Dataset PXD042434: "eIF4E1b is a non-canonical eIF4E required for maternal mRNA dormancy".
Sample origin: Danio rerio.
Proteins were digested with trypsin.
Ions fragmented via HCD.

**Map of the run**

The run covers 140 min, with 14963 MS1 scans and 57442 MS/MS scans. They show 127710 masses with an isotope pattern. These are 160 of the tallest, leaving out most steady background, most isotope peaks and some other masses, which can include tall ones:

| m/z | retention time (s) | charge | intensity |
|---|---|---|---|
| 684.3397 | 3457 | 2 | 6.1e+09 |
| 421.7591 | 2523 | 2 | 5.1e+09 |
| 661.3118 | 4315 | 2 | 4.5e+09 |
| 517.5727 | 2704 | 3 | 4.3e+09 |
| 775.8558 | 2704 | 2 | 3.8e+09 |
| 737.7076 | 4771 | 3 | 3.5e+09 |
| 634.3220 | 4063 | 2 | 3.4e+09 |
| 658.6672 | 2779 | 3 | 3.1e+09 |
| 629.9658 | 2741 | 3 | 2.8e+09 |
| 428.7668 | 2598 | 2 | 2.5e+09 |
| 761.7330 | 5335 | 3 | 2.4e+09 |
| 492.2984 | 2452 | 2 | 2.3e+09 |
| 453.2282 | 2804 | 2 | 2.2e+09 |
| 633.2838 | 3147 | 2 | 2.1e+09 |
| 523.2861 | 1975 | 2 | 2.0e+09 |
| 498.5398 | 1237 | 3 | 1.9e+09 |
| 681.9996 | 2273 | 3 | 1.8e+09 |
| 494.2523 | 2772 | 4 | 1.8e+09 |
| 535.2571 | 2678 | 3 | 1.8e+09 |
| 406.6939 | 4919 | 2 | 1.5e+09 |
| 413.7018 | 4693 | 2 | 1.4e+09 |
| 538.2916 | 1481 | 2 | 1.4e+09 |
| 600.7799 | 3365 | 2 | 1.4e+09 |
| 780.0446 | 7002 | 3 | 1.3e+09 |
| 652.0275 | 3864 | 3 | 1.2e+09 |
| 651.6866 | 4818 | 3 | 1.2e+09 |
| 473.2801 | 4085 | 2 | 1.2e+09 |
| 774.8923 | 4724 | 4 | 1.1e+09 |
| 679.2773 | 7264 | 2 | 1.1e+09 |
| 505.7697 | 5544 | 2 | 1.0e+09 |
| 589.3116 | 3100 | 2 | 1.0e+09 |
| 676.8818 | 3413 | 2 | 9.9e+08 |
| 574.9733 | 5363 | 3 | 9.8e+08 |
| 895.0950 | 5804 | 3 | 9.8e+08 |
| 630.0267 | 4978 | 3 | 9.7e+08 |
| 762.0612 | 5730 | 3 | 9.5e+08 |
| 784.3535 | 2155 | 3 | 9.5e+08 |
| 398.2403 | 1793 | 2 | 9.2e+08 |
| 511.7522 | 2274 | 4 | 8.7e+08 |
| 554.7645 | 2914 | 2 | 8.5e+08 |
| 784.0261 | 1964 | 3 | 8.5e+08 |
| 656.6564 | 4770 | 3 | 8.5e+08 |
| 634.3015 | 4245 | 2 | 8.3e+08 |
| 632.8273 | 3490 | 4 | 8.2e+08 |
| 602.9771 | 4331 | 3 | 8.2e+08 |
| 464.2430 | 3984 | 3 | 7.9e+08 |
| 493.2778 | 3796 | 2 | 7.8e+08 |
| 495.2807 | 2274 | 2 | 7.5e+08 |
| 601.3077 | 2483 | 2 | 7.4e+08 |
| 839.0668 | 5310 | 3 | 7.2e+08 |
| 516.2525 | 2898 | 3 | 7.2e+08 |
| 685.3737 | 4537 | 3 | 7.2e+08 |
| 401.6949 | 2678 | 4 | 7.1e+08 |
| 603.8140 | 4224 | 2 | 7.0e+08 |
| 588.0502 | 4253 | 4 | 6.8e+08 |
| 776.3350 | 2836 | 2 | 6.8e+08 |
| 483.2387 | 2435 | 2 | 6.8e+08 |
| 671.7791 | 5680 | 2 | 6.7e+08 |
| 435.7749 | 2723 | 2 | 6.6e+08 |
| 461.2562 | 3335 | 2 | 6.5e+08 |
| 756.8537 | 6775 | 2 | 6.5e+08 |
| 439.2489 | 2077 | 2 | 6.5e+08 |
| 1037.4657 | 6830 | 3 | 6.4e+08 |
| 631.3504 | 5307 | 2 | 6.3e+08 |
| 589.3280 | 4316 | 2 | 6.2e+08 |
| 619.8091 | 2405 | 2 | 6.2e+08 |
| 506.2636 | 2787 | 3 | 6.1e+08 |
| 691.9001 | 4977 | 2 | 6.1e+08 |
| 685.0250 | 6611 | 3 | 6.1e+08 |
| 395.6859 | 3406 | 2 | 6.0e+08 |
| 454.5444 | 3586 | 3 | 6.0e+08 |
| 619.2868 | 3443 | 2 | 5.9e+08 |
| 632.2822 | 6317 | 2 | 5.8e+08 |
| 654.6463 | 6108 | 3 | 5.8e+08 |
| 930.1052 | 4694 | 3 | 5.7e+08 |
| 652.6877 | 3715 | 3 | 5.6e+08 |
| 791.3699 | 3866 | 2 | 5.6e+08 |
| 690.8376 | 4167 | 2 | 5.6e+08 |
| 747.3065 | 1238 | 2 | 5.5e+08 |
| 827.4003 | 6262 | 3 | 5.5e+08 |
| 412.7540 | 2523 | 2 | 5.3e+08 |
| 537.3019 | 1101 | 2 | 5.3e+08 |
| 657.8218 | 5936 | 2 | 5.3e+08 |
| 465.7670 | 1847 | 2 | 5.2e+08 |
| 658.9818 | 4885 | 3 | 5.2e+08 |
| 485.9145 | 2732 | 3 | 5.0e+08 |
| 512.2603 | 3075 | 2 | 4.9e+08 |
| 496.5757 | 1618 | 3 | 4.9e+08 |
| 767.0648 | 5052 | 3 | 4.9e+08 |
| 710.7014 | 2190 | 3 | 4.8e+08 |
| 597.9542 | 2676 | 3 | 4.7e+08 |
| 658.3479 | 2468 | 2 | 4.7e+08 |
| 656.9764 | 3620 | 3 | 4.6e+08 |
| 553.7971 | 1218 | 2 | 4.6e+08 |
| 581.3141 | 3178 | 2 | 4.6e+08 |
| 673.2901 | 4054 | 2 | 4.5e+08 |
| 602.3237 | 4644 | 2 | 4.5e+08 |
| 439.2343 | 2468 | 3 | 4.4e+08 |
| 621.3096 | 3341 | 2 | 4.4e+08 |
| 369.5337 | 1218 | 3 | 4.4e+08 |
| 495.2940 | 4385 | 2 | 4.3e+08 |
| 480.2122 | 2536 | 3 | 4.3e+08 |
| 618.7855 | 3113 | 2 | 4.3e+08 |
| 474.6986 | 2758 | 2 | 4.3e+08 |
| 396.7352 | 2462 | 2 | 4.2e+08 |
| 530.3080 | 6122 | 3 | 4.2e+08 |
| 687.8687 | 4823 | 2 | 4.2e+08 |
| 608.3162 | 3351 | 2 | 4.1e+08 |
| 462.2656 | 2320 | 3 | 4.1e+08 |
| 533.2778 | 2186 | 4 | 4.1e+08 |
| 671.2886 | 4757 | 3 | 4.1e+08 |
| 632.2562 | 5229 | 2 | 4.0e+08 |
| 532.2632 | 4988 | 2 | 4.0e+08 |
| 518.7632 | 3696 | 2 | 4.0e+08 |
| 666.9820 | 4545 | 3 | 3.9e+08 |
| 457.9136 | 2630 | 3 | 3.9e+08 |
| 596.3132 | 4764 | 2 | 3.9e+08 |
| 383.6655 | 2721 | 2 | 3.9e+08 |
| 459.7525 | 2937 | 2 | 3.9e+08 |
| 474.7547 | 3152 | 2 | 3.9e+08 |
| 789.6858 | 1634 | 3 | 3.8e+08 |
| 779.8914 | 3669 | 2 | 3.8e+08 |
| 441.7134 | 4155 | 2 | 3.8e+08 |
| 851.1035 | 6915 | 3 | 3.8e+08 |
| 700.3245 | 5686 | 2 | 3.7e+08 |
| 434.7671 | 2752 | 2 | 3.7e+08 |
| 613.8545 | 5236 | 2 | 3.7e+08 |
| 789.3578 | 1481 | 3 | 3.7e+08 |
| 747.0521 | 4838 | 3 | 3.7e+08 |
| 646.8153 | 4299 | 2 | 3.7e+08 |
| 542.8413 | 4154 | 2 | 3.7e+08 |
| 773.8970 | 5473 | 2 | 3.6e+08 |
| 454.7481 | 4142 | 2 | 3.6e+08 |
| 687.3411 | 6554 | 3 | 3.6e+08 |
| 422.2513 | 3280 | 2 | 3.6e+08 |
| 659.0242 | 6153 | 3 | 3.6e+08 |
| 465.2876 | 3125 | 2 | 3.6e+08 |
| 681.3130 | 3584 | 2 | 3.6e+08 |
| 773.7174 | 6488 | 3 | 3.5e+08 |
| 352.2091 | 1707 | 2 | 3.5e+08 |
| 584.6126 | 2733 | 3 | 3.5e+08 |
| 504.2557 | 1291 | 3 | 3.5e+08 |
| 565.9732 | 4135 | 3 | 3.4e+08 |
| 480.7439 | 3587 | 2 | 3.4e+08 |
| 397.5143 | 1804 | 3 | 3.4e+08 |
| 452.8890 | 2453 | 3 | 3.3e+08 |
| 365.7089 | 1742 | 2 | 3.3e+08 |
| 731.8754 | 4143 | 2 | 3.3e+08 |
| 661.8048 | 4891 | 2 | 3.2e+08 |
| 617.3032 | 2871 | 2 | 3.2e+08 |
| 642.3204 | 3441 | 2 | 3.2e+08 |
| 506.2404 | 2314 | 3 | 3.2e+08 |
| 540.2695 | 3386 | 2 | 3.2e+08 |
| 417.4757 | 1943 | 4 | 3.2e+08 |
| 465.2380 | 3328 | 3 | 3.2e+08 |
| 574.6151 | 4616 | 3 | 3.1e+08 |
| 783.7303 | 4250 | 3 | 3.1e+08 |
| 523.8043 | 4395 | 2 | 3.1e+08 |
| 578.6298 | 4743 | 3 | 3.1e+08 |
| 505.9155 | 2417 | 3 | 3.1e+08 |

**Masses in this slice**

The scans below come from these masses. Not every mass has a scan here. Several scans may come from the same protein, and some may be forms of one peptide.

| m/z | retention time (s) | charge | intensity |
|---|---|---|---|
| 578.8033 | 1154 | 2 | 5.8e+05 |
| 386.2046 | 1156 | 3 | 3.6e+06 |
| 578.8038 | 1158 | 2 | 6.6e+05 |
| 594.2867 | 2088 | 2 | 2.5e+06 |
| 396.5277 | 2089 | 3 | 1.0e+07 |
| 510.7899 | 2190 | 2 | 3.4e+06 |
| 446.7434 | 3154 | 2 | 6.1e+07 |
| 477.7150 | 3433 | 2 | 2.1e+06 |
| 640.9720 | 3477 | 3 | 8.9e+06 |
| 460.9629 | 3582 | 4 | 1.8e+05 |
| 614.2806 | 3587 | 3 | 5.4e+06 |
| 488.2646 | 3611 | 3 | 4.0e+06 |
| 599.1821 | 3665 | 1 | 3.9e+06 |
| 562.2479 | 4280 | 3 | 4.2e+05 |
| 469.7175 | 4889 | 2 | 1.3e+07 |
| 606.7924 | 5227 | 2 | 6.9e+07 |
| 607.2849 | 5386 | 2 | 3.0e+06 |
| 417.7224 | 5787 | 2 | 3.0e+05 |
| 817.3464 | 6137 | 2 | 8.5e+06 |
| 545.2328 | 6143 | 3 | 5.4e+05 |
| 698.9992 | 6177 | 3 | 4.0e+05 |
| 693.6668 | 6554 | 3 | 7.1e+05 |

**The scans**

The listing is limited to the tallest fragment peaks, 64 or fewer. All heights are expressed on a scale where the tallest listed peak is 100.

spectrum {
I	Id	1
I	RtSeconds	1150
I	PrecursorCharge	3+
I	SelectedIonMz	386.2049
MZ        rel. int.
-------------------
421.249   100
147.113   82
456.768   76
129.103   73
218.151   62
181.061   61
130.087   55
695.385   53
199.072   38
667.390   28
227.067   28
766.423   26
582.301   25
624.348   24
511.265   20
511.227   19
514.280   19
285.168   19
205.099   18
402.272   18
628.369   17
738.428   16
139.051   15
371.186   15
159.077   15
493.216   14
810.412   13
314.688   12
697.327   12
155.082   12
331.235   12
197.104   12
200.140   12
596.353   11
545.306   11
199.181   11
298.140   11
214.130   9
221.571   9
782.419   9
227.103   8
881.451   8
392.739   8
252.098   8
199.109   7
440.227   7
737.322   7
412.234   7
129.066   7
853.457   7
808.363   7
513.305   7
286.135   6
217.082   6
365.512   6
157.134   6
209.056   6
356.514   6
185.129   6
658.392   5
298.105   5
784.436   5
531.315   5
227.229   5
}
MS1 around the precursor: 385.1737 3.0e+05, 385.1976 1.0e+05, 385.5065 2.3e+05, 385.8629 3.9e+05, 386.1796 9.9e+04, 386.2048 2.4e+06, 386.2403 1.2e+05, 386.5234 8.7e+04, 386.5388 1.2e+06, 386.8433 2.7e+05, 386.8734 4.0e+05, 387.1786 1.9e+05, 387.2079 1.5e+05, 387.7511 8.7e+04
Rank 1: EDAGRPEALAK
Estimated probability: 0.99
Interpreted peaks: 147.11 y_1, 218.15 y_2, 331.24 y_3, 402.27 y_4, 531.32 y_5, 628.37 y_6, 314.69 y_6^2+, 392.74 y_7^2+, 421.25 y_8^2+, 456.77 y_9^2+, 514.28 y_10^2+, 129.10 y_1-H2O, 130.09 y_1-NH3, 200.14 y_2-H2O, 513.31 y_5-H2O, 227.07 b_2-H2O, 298.11 b_3-H2O, 511.23 b_5-H2O, 737.32 b_7-H2O, 808.36 b_8-H2O, 217.08 a_2, 129.07 internal AG, 157.13 internal AL-CO, 185.13 internal AL, 199.11 internal PE-CO, 214.13 internal GR, 227.10 internal PE, 285.17 internal AGR, 298.14 internal PEA, 440.23 internal GRPE

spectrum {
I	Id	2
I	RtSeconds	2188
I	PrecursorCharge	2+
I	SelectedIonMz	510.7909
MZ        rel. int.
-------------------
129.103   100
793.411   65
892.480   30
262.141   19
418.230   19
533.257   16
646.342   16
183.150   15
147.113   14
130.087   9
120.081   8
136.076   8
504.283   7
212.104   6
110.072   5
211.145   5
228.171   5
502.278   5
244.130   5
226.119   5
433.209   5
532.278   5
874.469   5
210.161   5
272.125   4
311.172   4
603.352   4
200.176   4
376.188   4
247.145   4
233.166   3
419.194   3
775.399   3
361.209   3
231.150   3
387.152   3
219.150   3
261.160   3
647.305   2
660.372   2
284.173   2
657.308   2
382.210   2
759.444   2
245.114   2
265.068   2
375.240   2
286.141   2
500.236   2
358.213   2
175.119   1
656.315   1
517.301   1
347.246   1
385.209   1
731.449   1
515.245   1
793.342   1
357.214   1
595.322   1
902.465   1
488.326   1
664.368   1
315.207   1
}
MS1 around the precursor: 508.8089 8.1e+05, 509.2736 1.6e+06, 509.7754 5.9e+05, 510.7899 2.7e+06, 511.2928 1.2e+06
Rank 1: KVFLDGVDK
Estimated probability: 0.99
Interpreted peaks: 147.11 y_1, 262.14 y_2, 361.21 y_3, 418.23 y_4, 533.26 y_5, 646.34 y_6, 793.41 y_7, 892.48 y_8, 228.17 b_2, 375.24 b_3, 488.33 b_4, 603.35 b_5, 660.37 b_6, 759.44 b_7, 874.47 b_8, 129.10 y_1-H2O, 130.09 y_1-NH3, 244.13 y_2-H2O, 245.11 y_2-NH3, 515.25 y_5-H2O, 775.40 y_7-H2O, 210.16 b_2-H2O, 211.15 b_2-NH3, 358.21 b_3-NH3, 200.18 a_2, 347.25 a_3, 731.45 a_7, 502.28 precursor-NH3^2+, 219.15 internal VF-CO, 233.17 internal FL-CO, 247.15 internal VF, 261.16 internal FL, 272.13 internal DGV, 286.14 internal LDG, 376.19 internal FLD, 385.21 internal LDGV, 387.15 internal DGVD, 433.21 internal FLDG, 120.08 immonium F

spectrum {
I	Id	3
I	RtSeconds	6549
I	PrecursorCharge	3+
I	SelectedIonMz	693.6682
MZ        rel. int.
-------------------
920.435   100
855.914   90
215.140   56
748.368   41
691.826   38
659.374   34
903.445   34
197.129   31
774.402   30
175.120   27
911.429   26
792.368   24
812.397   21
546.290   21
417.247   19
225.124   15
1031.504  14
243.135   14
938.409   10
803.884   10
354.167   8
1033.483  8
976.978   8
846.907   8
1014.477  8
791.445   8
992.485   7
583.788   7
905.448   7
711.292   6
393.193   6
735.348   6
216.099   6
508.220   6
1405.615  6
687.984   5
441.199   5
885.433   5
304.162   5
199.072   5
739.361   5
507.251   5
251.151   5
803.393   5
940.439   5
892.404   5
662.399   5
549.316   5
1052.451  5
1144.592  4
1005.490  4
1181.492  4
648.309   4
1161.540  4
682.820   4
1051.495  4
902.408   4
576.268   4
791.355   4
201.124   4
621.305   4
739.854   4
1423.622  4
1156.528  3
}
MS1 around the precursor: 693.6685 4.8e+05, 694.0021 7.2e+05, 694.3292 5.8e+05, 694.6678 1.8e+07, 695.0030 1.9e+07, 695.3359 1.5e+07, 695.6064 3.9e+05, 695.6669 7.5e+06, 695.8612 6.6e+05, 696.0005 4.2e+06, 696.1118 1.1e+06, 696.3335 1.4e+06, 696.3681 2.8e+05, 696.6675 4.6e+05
Rank 1: IHLGQLEC[+45.9877]FSLGNLDSMR
Estimated probability: 0.90
Interpreted peaks: 175.12 y_1, 393.19 y_3, 508.22 y_4, 621.31 y_5, 735.35 y_6, 792.37 y_7, 905.45 y_8, 992.49 y_9, 251.15 b_2, 549.32 b_5, 662.40 b_6, 791.45 b_7, 940.44 b_8, 1156.53 b_10-H2O

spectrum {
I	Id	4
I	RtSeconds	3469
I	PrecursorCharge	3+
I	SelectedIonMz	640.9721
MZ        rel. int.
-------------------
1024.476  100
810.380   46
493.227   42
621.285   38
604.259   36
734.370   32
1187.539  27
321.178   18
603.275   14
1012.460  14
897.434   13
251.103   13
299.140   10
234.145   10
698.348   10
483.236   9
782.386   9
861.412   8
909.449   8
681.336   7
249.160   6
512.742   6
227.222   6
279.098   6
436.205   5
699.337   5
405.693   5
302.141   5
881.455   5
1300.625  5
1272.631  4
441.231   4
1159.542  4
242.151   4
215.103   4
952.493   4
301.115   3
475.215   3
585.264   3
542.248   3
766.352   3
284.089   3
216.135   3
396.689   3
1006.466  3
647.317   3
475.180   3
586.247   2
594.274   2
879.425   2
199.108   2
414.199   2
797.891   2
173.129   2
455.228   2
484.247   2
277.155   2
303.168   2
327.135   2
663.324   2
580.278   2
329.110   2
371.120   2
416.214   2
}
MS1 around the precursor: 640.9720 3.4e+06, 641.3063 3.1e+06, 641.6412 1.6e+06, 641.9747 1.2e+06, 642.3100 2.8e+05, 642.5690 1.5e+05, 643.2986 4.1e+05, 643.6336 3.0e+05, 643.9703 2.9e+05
Rank 1: YYRPTEVDYLQGDSSK
Estimated probability: 0.99
Interpreted peaks: 234.15 y_2, 321.18 y_3, 436.21 y_4, 493.23 y_5, 621.29 y_6, 734.37 y_7, 897.43 y_8, 1012.46 y_9, 797.89 y_14^2+, 879.43 y_15^2+, 327.14 b_2, 483.24 b_3, 681.34 b_5, 810.38 b_6, 405.69 b_6^2+, 909.45 b_7, 455.23 b_7^2+, 1024.48 b_8, 512.74 b_8^2+, 1187.54 b_9, 594.27 b_9^2+, 1300.63 b_10, 216.14 y_2-H2O, 303.17 y_3-H2O, 475.22 y_5-H2O, 603.28 y_6-H2O, 604.26 y_6-NH3, 302.14 y_6-H2O^2+, 663.32 b_5-H2O, 396.69 b_6-H2O^2+, 1006.47 b_8-H2O, 585.26 b_9-H2O^2+, 299.14 a_2, 782.39 a_6, 881.46 a_7, 1159.54 a_9, 1272.63 a_10, 199.11 internal PT, 215.10 internal VD, 242.15 internal LQ, 249.16 internal YL-CO, 251.10 internal DY-CO, 277.16 internal YL, 279.10 internal DY, 301.12 internal QGD, 414.20 internal LQGD, 542.25 internal PTEVD

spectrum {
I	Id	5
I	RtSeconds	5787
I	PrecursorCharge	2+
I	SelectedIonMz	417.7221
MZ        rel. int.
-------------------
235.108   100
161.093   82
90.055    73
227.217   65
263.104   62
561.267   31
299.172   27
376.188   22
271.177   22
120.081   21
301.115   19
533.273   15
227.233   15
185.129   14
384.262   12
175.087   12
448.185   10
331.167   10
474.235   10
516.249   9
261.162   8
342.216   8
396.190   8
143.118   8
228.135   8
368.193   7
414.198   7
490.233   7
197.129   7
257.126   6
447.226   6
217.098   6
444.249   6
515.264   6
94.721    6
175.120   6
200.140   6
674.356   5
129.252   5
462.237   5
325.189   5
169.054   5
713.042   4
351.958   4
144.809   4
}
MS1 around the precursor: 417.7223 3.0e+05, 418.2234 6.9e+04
Rank 1: DFLAGGIAA
Estimated probability: 0.99
Interpreted peaks: 90.06 y_1, 161.09 y_2, 263.10 b_2, 376.19 b_3, 447.23 b_4, 561.27 b_6, 674.36 b_7, 235.11 a_2, 533.27 a_6, 185.13 internal LA, 228.14 internal GGI, 261.16 internal FL, 299.17 internal LAGG, 120.08 immonium F

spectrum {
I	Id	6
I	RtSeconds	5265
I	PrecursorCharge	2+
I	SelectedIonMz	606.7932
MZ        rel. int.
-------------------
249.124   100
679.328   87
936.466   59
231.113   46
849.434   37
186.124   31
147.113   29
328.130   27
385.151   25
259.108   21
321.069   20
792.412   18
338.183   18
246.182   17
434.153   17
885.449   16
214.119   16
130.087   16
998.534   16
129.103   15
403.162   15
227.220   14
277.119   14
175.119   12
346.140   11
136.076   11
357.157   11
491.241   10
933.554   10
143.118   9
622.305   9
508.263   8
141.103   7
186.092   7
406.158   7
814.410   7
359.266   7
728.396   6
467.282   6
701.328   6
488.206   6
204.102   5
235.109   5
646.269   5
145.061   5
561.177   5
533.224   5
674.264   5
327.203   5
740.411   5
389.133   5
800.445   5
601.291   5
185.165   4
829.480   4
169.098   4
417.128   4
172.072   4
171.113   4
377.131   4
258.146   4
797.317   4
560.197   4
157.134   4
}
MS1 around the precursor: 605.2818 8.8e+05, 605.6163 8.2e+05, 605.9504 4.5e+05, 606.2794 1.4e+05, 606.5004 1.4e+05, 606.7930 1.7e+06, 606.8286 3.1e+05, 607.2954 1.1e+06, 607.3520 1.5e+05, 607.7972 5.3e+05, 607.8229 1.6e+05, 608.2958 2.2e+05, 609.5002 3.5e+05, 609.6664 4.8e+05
Rank 1: EFSGLGNC[+45.9877]LVK
Estimated probability: 0.90
Interpreted peaks: 147.11 y_1, 246.18 y_2, 359.27 y_3, 508.26 y_4, 622.31 y_5, 679.33 y_6, 792.41 y_7, 849.43 y_8, 936.47 y_9, 277.12 b_2, 129.10 y_1-H2O, 130.09 y_1-NH3, 491.24 y_4-NH3, 259.11 b_2-H2O, 346.14 b_3-H2O, 403.16 b_4-H2O, 249.12 a_2, 143.12 internal GL-CO, 145.06 internal SG, 171.11 internal GL, 172.07 internal GN, 235.11 internal FS, 258.15 internal SGL, 321.07 internal GNC[+45.9877], 377.13 internal NC[+45.9877]L, 434.15 internal LGNC[+45.9877]

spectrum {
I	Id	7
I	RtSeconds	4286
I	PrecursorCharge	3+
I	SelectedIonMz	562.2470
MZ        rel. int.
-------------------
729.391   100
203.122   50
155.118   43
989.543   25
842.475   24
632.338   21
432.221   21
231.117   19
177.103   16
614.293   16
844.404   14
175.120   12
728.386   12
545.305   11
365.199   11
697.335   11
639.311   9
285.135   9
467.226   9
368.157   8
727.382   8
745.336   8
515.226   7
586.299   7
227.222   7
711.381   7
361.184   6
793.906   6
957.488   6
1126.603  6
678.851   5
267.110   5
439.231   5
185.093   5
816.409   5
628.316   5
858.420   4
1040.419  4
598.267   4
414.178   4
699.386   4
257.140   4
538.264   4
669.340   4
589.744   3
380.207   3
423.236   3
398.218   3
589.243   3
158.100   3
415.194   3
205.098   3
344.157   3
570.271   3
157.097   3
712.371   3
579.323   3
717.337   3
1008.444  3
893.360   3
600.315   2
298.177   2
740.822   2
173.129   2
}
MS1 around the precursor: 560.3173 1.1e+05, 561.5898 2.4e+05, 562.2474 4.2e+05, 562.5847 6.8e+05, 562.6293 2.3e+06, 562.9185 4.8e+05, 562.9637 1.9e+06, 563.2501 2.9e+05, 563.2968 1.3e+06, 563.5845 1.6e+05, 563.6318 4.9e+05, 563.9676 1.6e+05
Rank 1: GFGFVHFEDNDSADK
Estimated probability: 0.90
Interpreted peaks: 1040.42 y_9, 589.24 y_10^2+, 740.82 y_13^2+, 205.10 b_2, 177.10 a_2, 589.74 y_10^2+ M+1
Probably co-isolated: VMVTEHFIPSIAGER, charge 3, m/z 562.63; its peaks: 175.12 y_1, 231.12 b_2, 361.18 y_3, 432.22 y_4, 545.31 y_5, 632.34 y_6, 697.34 b_6, 729.39 y_7, 842.48 y_8, 844.40 b_7, 957.49 b_8, 989.54 y_9, 1126.60 y_10

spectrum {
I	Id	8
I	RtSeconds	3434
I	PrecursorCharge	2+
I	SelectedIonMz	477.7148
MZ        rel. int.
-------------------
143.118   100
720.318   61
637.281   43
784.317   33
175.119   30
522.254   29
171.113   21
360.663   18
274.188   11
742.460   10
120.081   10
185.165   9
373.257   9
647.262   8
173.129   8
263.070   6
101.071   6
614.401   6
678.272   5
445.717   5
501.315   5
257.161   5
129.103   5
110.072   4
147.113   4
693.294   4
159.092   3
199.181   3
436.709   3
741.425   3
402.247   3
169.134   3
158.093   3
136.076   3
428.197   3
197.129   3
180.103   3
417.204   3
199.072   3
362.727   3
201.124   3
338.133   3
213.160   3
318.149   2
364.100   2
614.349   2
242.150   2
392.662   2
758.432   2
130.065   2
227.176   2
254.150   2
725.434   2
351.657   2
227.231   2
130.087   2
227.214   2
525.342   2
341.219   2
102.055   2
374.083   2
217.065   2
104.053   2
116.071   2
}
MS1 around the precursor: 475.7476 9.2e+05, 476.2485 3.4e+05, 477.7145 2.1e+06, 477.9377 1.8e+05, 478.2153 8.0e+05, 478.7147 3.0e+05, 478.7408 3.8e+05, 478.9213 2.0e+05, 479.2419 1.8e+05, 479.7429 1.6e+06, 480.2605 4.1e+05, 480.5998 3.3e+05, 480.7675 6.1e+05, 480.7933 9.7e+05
Rank 1: GIM[+15.9949]DC[+45.9877]VVR
Estimated probability: 0.90
Interpreted peaks: 175.12 y_1, 274.19 y_2, 373.26 y_3, 522.25 y_4, 637.28 y_5, 784.32 y_6, 392.66 y_6^2+, 171.11 b_2, 318.15 b_3, 158.09 y_1-NH3, 257.16 y_2-NH3, 720.32 y_6-CH4SO, 360.66 y_6-CH4SO^2+, 254.15 b_3-CH4SO, 143.12 a_2, 445.72 precursor-CH4SO^2+, 263.07 internal M[+15.9949]D, 364.10 internal DC[+45.9877]V, 104.05 immonium M

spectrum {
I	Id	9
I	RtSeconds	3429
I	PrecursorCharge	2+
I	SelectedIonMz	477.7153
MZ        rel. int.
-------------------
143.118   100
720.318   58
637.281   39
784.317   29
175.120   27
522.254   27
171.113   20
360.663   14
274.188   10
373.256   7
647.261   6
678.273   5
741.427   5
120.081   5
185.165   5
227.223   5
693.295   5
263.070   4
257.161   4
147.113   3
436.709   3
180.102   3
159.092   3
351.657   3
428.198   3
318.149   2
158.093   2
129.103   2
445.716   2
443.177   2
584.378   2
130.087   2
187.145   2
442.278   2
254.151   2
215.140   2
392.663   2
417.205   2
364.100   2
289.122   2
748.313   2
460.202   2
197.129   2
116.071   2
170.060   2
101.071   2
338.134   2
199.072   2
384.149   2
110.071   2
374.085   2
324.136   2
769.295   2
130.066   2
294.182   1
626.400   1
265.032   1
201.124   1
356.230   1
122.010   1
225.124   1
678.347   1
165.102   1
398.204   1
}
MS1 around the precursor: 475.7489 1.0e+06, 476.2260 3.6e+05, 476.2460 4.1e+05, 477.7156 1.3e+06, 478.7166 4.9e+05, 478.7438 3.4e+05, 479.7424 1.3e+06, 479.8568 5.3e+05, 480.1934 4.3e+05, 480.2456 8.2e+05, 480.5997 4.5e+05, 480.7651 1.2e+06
The same precursor as scan 8 and at about the same time. Recurring here: scan 8's b_3, y_1, y_2, y_3, y_4, y_5, y_6 and y_6^2+.
Rank 1: GIM[+15.9949]DC[+45.9877]VVR
Estimated probability: 0.90
Interpreted peaks: 175.12 y_1, 274.19 y_2, 373.26 y_3, 522.25 y_4, 637.28 y_5, 784.32 y_6, 392.66 y_6^2+, 171.11 b_2, 318.15 b_3, 158.09 y_1-NH3, 257.16 y_2-NH3, 356.23 y_3-NH3, 720.32 y_6-CH4SO, 360.66 y_6-CH4SO^2+, 384.15 y_6-NH3^2+, 254.15 b_3-CH4SO, 143.12 a_2, 445.72 precursor-CH4SO^2+, 263.07 internal M[+15.9949]D, 265.03 internal DC[+45.9877], 364.10 internal DC[+45.9877]V

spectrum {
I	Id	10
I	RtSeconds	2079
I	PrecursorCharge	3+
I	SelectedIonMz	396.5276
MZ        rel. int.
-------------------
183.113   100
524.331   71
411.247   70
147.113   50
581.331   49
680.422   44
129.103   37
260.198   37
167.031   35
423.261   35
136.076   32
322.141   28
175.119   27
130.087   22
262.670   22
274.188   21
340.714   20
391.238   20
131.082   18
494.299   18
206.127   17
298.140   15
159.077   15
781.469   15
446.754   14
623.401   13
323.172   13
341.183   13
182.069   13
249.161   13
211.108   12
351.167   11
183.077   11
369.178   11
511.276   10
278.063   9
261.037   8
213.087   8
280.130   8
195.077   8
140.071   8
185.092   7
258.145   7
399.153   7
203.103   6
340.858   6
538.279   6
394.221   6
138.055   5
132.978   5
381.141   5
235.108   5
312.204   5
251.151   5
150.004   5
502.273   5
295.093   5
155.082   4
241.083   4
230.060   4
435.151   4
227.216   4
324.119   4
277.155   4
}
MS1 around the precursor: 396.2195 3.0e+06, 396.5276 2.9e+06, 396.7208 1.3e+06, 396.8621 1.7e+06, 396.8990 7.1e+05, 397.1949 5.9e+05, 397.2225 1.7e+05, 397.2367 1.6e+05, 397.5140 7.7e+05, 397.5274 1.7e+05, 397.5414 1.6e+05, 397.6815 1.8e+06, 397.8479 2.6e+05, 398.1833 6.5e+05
Rank 1: C[+45.9877]QETGVIHVR
Estimated probability: 0.90
Interpreted peaks: 175.12 y_1, 274.19 y_2, 411.25 y_3, 206.13 y_3^2+, 524.33 y_4, 262.67 y_4^2+, 623.40 y_5, 312.20 y_5^2+, 680.42 y_6, 340.71 y_6^2+, 781.47 y_7, 391.24 y_7^2+, 278.06 b_2, 394.22 y_3-NH3, 446.75 y_8-H2O^2+, 511.28 y_9-NH3^2+, 261.04 b_2-NH3, 258.15 internal TGV

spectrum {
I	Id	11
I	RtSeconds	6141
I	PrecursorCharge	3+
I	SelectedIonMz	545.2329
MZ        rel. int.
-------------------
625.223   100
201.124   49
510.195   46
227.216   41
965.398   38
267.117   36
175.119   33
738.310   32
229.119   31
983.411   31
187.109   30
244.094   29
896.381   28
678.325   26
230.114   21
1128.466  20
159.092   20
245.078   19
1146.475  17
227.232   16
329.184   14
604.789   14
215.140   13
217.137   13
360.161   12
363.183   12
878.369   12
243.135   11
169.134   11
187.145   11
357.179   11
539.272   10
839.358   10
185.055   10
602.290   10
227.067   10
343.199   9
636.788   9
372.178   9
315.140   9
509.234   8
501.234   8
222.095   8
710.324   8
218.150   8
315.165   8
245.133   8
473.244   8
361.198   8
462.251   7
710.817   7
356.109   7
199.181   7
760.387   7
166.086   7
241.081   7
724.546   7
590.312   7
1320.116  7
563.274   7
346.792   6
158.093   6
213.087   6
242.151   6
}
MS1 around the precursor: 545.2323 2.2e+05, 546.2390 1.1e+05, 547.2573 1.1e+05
Rank 1: GADIMYSGTIDC[+45.9877]WR
Estimated probability: 0.90
Interpreted peaks: 175.12 y_1, 361.20 y_2, 510.20 y_3, 625.22 y_4, 839.36 y_6, 983.41 y_8, 1146.48 y_9, 244.09 b_3, 357.18 b_4, 738.31 b_7, 896.38 b_9, 158.09 y_1-NH3, 965.40 y_8-H2O, 1128.47 y_9-H2O, 878.37 b_9-H2O, 329.18 a_4, 710.32 a_7, 187.15 internal TI-CO, 201.12 internal DI-CO, 215.14 internal TI, 217.14 internal IM-CO, 229.12 internal DI, 245.13 internal IM, 360.16 internal DIM, 159.09 immonium W

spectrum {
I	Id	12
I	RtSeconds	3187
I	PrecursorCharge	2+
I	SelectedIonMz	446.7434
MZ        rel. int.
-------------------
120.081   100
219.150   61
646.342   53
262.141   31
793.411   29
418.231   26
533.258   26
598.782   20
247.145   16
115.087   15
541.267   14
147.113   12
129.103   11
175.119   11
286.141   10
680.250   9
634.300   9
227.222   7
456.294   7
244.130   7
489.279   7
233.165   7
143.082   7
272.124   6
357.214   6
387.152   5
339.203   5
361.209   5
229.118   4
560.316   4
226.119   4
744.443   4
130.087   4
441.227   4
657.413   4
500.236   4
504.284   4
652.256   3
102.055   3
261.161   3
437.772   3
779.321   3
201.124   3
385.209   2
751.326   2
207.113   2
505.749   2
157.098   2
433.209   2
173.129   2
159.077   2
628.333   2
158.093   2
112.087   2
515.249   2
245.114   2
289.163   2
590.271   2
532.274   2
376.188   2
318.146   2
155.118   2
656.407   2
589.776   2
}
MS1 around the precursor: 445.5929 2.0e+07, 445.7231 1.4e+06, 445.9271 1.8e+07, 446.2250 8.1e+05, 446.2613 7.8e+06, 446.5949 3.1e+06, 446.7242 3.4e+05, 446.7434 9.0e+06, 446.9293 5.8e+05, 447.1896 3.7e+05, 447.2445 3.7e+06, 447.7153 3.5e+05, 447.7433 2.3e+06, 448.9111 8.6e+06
Against scan 2, the neutral mass is about 128.10 Da lighter. The peaks in common include scan 2's y_1, y_2, y_3, y_4, y_5, y_6 and y_7. Shifted by that mass: that scan's b_3 to 247.15 (b_2 here), b_6 to 532.27 (b_5 here).
Rank 1: VFLDGVDK
Estimated probability: 0.99
Interpreted peaks: 147.11 y_1, 262.14 y_2, 361.21 y_3, 418.23 y_4, 533.26 y_5, 646.34 y_6, 793.41 y_7, 247.15 b_2, 532.27 b_5, 129.10 y_1-H2O, 130.09 y_1-NH3, 244.13 y_2-H2O, 245.11 y_2-NH3, 515.25 y_5-H2O, 628.33 y_6-H2O, 219.15 a_2, 504.28 a_5, 157.10 internal GV, 201.12 internal LD-CO, 229.12 internal LD, 233.17 internal FL-CO, 261.16 internal FL, 272.12 internal DGV, 286.14 internal LDG, 376.19 internal FLD, 385.21 internal LDGV, 387.15 internal DGVD, 433.21 internal FLDG, 120.08 immonium F

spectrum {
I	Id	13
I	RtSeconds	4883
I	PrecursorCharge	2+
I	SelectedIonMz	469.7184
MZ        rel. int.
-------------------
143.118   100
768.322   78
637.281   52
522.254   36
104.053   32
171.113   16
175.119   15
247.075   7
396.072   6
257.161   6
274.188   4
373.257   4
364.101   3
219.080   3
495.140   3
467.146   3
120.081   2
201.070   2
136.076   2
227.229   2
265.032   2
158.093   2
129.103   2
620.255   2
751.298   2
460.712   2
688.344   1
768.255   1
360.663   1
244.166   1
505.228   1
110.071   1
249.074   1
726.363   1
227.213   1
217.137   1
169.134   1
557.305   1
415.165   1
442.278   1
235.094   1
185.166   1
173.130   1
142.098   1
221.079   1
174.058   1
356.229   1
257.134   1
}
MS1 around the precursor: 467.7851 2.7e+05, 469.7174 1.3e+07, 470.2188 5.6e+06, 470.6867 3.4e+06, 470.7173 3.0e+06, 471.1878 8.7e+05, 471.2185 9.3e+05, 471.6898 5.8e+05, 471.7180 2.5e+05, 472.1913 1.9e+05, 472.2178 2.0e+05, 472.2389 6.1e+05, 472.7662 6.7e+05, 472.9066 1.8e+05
Compared with scan 8, this peptide measures about 15.99 Da lighter. Shared peaks include scan 8's b_2, y_1, y_2, y_3, y_4 and y_5. Moved by the same mass: scan 8's y_6 to 768.32.
Rank 1: GIMDC[+45.9877]VVR
Estimated probability: 0.90
Interpreted peaks: 175.12 y_1, 274.19 y_2, 373.26 y_3, 522.25 y_4, 637.28 y_5, 768.32 y_6, 171.11 b_2, 158.09 y_1-NH3, 257.16 y_2-NH3, 356.23 y_3-NH3, 505.23 y_4-NH3, 620.26 y_5-NH3, 751.30 y_6-NH3, 143.12 a_2, 460.71 precursor-H2O^2+, 219.08 internal MD-CO, 221.08 internal C[+45.9877]V-CO, 247.08 internal MD, 249.07 internal C[+45.9877]V, 265.03 internal DC[+45.9877], 364.10 internal DC[+45.9877]V, 396.07 internal MDC[+45.9877], 495.14 internal MDC[+45.9877]V, 104.05 immonium M

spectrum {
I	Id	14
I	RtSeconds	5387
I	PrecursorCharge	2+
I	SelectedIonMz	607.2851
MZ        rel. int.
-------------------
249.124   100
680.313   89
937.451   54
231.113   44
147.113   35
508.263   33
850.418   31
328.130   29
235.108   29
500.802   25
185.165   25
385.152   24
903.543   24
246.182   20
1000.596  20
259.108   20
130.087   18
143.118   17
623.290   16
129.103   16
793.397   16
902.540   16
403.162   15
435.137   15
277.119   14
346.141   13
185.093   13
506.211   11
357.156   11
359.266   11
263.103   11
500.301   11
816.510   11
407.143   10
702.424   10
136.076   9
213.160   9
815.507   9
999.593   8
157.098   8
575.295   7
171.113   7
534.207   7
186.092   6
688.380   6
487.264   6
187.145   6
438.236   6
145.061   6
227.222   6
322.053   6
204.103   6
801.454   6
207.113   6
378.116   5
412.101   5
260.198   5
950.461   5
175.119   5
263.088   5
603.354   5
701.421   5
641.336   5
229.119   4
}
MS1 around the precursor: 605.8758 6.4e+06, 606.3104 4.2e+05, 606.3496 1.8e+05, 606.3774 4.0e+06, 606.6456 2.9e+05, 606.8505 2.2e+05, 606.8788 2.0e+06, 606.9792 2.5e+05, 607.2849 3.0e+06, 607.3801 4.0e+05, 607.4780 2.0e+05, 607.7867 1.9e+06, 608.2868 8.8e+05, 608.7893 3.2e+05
Compared with scan 6, the neutral mass is about 0.98 Da heavier. The peaks in common include that scan's b_2, y_1, y_2, y_3 and y_4. Shifted by that mass: that scan's y_5 to 623.29, y_6 to 680.31, y_7 to 793.40, y_8 to 850.42, y_9 to 937.45.
Rank 1: EFSGLGN[+0.9840]C[+45.9877]LVK
Estimated probability: 0.90
Interpreted peaks: 147.11 y_1, 246.18 y_2, 359.27 y_3, 508.26 y_4, 623.29 y_5, 680.31 y_6, 793.40 y_7, 850.42 y_8, 937.45 y_9, 277.12 b_2, 129.10 y_1-H2O, 130.09 y_1-NH3, 259.11 b_2-H2O, 346.14 b_3-H2O, 403.16 b_4-H2O, 249.12 a_2, 143.12 internal GL-CO, 145.06 internal SG, 171.11 internal GL, 185.17 internal LV-CO, 207.11 internal FS-CO, 213.16 internal LV, 235.11 internal FS, 263.09 internal C[+45.9877]L, 322.05 internal GN[+0.9840]C[+45.9877], 378.12 internal N[+0.9840]C[+45.9877]L, 435.14 internal LGN[+0.9840]C[+45.9877]

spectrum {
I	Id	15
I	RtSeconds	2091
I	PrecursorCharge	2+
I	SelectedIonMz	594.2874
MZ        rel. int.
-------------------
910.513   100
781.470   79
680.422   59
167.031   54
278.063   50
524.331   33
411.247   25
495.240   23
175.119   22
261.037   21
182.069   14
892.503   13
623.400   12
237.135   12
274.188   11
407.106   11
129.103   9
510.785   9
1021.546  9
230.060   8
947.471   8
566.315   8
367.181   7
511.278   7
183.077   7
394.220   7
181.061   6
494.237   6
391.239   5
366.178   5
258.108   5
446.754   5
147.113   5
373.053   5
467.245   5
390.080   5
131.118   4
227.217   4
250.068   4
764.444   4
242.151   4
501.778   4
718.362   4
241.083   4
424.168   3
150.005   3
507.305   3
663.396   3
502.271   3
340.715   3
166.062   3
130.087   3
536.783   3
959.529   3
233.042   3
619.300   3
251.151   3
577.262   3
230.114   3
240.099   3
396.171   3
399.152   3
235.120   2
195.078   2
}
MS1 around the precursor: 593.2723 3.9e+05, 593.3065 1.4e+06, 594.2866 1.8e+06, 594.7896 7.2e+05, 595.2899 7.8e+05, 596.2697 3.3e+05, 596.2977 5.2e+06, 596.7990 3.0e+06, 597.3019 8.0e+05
Same neutral mass as scan 10, at another charge and at about the same time. Shared peaks include that scan's y_2, y_3, y_4, y_5, y_6, y_6^2+, y_7 and y_7^2+.
Rank 1: C[+45.9877]QETGVIHVR
Estimated probability: 0.90
Interpreted peaks: 175.12 y_1, 274.19 y_2, 411.25 y_3, 524.33 y_4, 623.40 y_5, 680.42 y_6, 340.72 y_6^2+, 781.47 y_7, 391.24 y_7^2+, 910.51 y_8, 278.06 b_2, 407.11 b_3, 394.22 y_3-NH3, 507.31 y_4-NH3, 663.40 y_6-NH3, 764.44 y_7-NH3, 892.50 y_8-H2O, 446.75 y_8-H2O^2+, 1021.55 y_9-NH3, 510.79 y_9-H2O^2+, 511.28 y_9-NH3^2+, 261.04 b_2-NH3, 390.08 b_3-NH3, 250.07 a_2, 230.11 internal QE-CO, 237.14 internal HV, 240.10 internal QE-H2O, 251.15 internal IH, 258.11 internal QE

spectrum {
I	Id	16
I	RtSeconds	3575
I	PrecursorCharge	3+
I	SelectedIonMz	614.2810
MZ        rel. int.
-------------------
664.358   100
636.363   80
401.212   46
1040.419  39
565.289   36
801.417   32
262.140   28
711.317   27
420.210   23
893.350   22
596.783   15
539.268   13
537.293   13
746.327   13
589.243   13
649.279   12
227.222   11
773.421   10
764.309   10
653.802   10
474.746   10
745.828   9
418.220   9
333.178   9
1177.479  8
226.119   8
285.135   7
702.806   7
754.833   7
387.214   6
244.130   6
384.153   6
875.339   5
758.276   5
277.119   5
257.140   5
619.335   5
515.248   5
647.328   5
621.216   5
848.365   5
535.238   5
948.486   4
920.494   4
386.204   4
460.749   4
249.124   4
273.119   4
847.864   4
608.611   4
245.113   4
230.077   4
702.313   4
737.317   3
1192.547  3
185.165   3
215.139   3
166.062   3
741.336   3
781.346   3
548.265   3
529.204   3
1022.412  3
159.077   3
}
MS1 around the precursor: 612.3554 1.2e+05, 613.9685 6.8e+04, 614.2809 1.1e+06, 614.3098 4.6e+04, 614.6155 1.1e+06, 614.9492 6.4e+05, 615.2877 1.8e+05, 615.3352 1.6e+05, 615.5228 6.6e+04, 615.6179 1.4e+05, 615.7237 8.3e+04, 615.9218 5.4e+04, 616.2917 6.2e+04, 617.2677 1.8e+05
Rank 1: RGFGFVHFEDNDSADK
Estimated probability: 0.99
Interpreted peaks: 262.14 y_2, 333.18 y_3, 420.21 y_4, 535.24 y_5, 649.28 y_6, 764.31 y_7, 893.35 y_8, 1040.42 y_9, 1177.48 y_10, 589.24 y_10^2+, 418.22 b_4, 565.29 b_5, 664.36 b_6, 801.42 b_7, 401.21 b_7^2+, 948.49 b_8, 474.75 b_8^2+, 539.27 b_9^2+, 1192.55 b_10, 596.78 b_10^2+, 653.80 b_11^2+, 711.32 b_12^2+, 754.83 b_13^2+, 847.86 b_15^2+, 244.13 y_2-H2O, 245.11 y_2-NH3, 875.34 y_8-H2O, 1022.41 y_9-H2O, 548.27 b_5-NH3, 647.33 b_6-NH3, 702.31 b_12-H2O^2+, 702.81 b_12-NH3^2+, 745.83 b_13-H2O^2+, 781.35 b_14-H2O^2+, 537.29 a_5, 636.36 a_6, 773.42 a_7, 920.49 a_8, 608.61 precursor-NH3^3+, 159.08 internal SA, 230.08 internal DN, 249.12 internal FE-CO, 257.14 internal HF-CO, 277.12 internal FE, 285.14 internal HF, 529.20 internal HFED, 746.33 b_13-H2O^2+ M+1, 848.37 b_15^2+ M+1

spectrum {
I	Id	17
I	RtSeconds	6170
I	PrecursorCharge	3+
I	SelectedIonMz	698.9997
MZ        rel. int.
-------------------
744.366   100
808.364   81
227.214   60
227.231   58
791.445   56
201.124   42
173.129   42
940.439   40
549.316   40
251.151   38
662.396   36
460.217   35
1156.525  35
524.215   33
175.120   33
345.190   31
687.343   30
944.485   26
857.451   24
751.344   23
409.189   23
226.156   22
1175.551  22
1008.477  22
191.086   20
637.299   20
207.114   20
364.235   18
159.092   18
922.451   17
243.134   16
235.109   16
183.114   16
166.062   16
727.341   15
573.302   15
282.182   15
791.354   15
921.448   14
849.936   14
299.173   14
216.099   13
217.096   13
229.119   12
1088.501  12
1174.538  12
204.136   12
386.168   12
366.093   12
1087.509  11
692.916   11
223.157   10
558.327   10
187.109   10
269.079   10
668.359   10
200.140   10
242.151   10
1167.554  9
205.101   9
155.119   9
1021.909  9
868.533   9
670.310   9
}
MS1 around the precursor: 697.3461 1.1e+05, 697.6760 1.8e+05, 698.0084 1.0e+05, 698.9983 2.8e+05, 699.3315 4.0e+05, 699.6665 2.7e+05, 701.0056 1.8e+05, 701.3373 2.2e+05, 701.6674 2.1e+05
Relative to scan 3, this peptide measures about 15.99 Da heavier. The peaks in common include scan 3's b_2, b_5, b_6, b_7, b_8 and y_1. Shifted by that mass: scan 3's y_3 to 409.19, y_4 to 524.22, y_5 to 637.30, y_6 to 751.34, y_7 to 808.36.
Rank 1: IHLGQLEC[+45.9877]FSLGNLDSM[+15.9949]R
Estimated probability: 0.90
Interpreted peaks: 175.12 y_1, 409.19 y_3, 524.22 y_4, 637.30 y_5, 751.34 y_6, 808.36 y_7, 921.45 y_8, 1008.48 y_9, 251.15 b_2, 364.24 b_3, 549.32 b_5, 662.40 b_6, 791.45 b_7, 940.44 b_8, 1087.51 b_9, 1174.54 b_10, 345.19 y_3-CH4SO, 460.22 y_4-CH4SO, 573.30 y_5-CH4SO, 687.34 y_6-CH4SO, 744.37 y_7-CH4SO, 857.45 y_8-CH4SO, 944.49 y_9-CH4SO, 1156.53 b_10-H2O, 223.16 a_2, 299.17 internal LGQ

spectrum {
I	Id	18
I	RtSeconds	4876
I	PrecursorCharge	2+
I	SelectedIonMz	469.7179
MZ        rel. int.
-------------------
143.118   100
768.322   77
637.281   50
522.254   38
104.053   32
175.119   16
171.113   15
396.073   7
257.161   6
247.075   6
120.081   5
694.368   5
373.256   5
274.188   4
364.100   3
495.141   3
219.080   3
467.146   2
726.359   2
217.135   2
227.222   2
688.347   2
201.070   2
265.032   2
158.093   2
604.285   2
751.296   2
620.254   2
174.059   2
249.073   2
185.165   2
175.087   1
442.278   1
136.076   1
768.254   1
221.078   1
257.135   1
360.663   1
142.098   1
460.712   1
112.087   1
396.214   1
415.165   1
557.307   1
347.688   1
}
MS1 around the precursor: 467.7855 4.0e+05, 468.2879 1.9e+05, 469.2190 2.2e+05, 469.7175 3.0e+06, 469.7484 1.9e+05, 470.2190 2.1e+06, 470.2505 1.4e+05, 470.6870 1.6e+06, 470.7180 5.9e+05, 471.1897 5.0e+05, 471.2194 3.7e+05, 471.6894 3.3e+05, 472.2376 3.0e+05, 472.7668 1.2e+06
Same precursor as scan 13 and at about the same time. The peaks in common include scan 13's b_2, y_1, y_2, y_3, y_4, y_5 and y_6.
Rank 1: GIMDC[+45.9877]VVR
Estimated probability: 0.90
Interpreted peaks: 175.12 y_1, 274.19 y_2, 373.26 y_3, 522.25 y_4, 637.28 y_5, 768.32 y_6, 171.11 b_2, 158.09 y_1-NH3, 257.16 y_2-NH3, 620.25 y_5-NH3, 751.30 y_6-NH3, 143.12 a_2, 460.71 precursor-H2O^2+, 219.08 internal MD-CO, 221.08 internal C[+45.9877]V-CO, 247.08 internal MD, 249.07 internal C[+45.9877]V, 265.03 internal DC[+45.9877], 364.10 internal DC[+45.9877]V, 396.07 internal MDC[+45.9877], 495.14 internal MDC[+45.9877]V, 104.05 immonium M, 112.09 immonium R-NH3

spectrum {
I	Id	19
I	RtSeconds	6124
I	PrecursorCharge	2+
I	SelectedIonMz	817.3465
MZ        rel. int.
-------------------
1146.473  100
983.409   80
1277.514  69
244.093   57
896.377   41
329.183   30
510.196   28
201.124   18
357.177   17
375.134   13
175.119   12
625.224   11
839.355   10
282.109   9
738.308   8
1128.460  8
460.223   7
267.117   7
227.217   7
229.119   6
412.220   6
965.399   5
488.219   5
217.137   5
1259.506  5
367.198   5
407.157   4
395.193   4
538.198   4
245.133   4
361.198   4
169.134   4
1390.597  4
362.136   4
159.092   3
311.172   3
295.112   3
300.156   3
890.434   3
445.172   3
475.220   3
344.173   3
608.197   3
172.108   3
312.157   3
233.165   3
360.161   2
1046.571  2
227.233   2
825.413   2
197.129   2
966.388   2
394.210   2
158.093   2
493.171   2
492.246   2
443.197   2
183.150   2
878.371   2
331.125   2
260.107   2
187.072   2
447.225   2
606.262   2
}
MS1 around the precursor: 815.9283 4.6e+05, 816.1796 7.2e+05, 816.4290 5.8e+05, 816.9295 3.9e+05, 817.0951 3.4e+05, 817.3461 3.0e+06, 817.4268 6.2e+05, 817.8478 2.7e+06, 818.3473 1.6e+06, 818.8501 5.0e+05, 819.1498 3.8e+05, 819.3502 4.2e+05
The same neutral mass as scan 11, at another charge and at about the same time. Shared peaks include that scan's b_9, y_1, y_2, y_3, y_4, y_6, y_8 and y_9.
Rank 1: GADIMYSGTIDC[+45.9877]WR
Estimated probability: 0.90
Interpreted peaks: 175.12 y_1, 361.20 y_2, 510.20 y_3, 625.22 y_4, 839.36 y_6, 983.41 y_8, 1146.47 y_9, 1277.51 y_10, 1390.60 y_11, 244.09 b_3, 357.18 b_4, 488.22 b_5, 738.31 b_7, 896.38 b_9, 158.09 y_1-NH3, 344.17 y_2-NH3, 493.17 y_3-NH3, 608.20 y_4-NH3, 965.40 y_8-H2O, 966.39 y_8-NH3, 1128.46 y_9-H2O, 1259.51 y_10-H2O, 878.37 b_9-H2O, 329.18 a_4, 460.22 a_5, 187.07 internal AD, 201.12 internal DI-CO, 217.14 internal IM-CO, 229.12 internal DI, 245.13 internal IM, 267.12 internal MY-CO, 295.11 internal MY, 300.16 internal ADI, 360.16 internal DIM, 159.09 immonium W

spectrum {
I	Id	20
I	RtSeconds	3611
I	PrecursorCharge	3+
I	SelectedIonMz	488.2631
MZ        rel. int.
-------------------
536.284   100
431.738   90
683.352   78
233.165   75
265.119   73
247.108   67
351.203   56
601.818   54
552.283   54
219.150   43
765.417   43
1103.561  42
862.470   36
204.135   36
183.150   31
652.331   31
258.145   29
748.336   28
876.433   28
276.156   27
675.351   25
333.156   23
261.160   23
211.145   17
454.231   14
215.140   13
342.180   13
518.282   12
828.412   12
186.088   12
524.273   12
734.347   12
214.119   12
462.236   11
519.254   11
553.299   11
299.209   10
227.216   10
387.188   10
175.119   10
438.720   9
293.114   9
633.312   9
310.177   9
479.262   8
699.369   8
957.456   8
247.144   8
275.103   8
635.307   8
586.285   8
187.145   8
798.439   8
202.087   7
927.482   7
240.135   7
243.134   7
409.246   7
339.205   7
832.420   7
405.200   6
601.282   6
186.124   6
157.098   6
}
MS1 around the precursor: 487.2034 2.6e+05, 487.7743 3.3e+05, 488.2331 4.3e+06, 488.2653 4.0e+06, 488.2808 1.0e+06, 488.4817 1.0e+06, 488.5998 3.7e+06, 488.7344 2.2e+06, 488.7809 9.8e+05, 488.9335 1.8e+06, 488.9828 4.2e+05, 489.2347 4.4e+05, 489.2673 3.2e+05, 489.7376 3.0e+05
Rank 1: IFVGGLKDDIEEK
Estimated probability: 0.90
Interpreted peaks: 276.16 y_2, 405.20 y_3, 518.28 y_4, 633.31 y_5, 748.34 y_6, 876.43 y_7, 438.72 y_7^2+, 1103.56 y_10, 552.28 y_10^2+, 601.82 y_11^2+, 675.35 y_12^2+, 261.16 b_2, 258.15 y_2-H2O, 387.19 y_3-H2O, 233.17 a_2, 214.12 internal VGG, 299.21 internal GLK

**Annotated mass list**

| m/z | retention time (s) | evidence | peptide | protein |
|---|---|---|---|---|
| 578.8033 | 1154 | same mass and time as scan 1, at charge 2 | EDAGRPEALAK | hnrnpa0b |
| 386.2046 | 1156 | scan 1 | EDAGRPEALAK | hnrnpa0b |
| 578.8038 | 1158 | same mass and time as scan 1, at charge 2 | EDAGRPEALAK | hnrnpa0b |
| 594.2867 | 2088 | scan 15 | C[+45.9877]QETGVIHVR | gmds |
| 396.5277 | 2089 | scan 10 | C[+45.9877]QETGVIHVR | gmds |
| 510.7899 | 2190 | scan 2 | KVFLDGVDK | slc25a5 |
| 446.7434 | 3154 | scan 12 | VFLDGVDK | slc25a5 |
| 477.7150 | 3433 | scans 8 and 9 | GIM[+15.9949]DC[+45.9877]VVR | slc25a5 |
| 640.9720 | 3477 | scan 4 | YYRPTEVDYLQGDSSK | gmds |
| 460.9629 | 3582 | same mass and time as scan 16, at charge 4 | RGFGFVHFEDNDSADK | hnrnpa0b |
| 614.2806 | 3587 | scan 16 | RGFGFVHFEDNDSADK | hnrnpa0b |
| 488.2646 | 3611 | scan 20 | IFVGGLKDDIEEK | hnrnpa0b |
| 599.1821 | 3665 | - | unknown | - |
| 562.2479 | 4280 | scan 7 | GFGFVHFEDNDSADK | hnrnpa0b |
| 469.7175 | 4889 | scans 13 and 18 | GIMDC[+45.9877]VVR | slc25a5 |
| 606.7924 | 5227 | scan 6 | EFSGLGNC[+45.9877]LVK | slc25a5 |
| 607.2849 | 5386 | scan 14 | EFSGLGN[+0.9840]C[+45.9877]LVK | slc25a5 |
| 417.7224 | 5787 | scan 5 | DFLAGGIAA | slc25a5 |
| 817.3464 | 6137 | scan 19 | GADIMYSGTIDC[+45.9877]WR | slc25a5 |
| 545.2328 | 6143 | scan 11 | GADIMYSGTIDC[+45.9877]WR | slc25a5 |
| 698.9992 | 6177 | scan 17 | IHLGQLEC[+45.9877]FSLGNLDSM[+15.9949]R | gmds |
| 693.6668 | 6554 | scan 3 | IHLGQLEC[+45.9877]FSLGNLDSMR | gmds |

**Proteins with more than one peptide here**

- Scans 1, 7, 16 and 20: 4 peptides of Heterogeneous nuclear ribonucleoprotein A0b isoform X1 (hnrnpa0b, A0AC58H5Q9). These scans cover residues 87-97, 101-113 and 140-155 of its 314 residues.
- Scans 2, 5, 6, 8, 9, 11, 12, 13, 14, 18 and 19: 6 peptides of ADP/ATP translocase (slc25a5, Q8JHI0). These scans cover residues 11-19, 53-60, 97-105, 153-163 and 246-259 of its 298 residues.
- Scans 3, 4, 10, 15 and 17: 3 peptides of GDP-mannose 4,6 dehydratase (gmds, Q1LVF8). These scans cover residues 228-245, 307-316 and 321-336 of its 370 residues.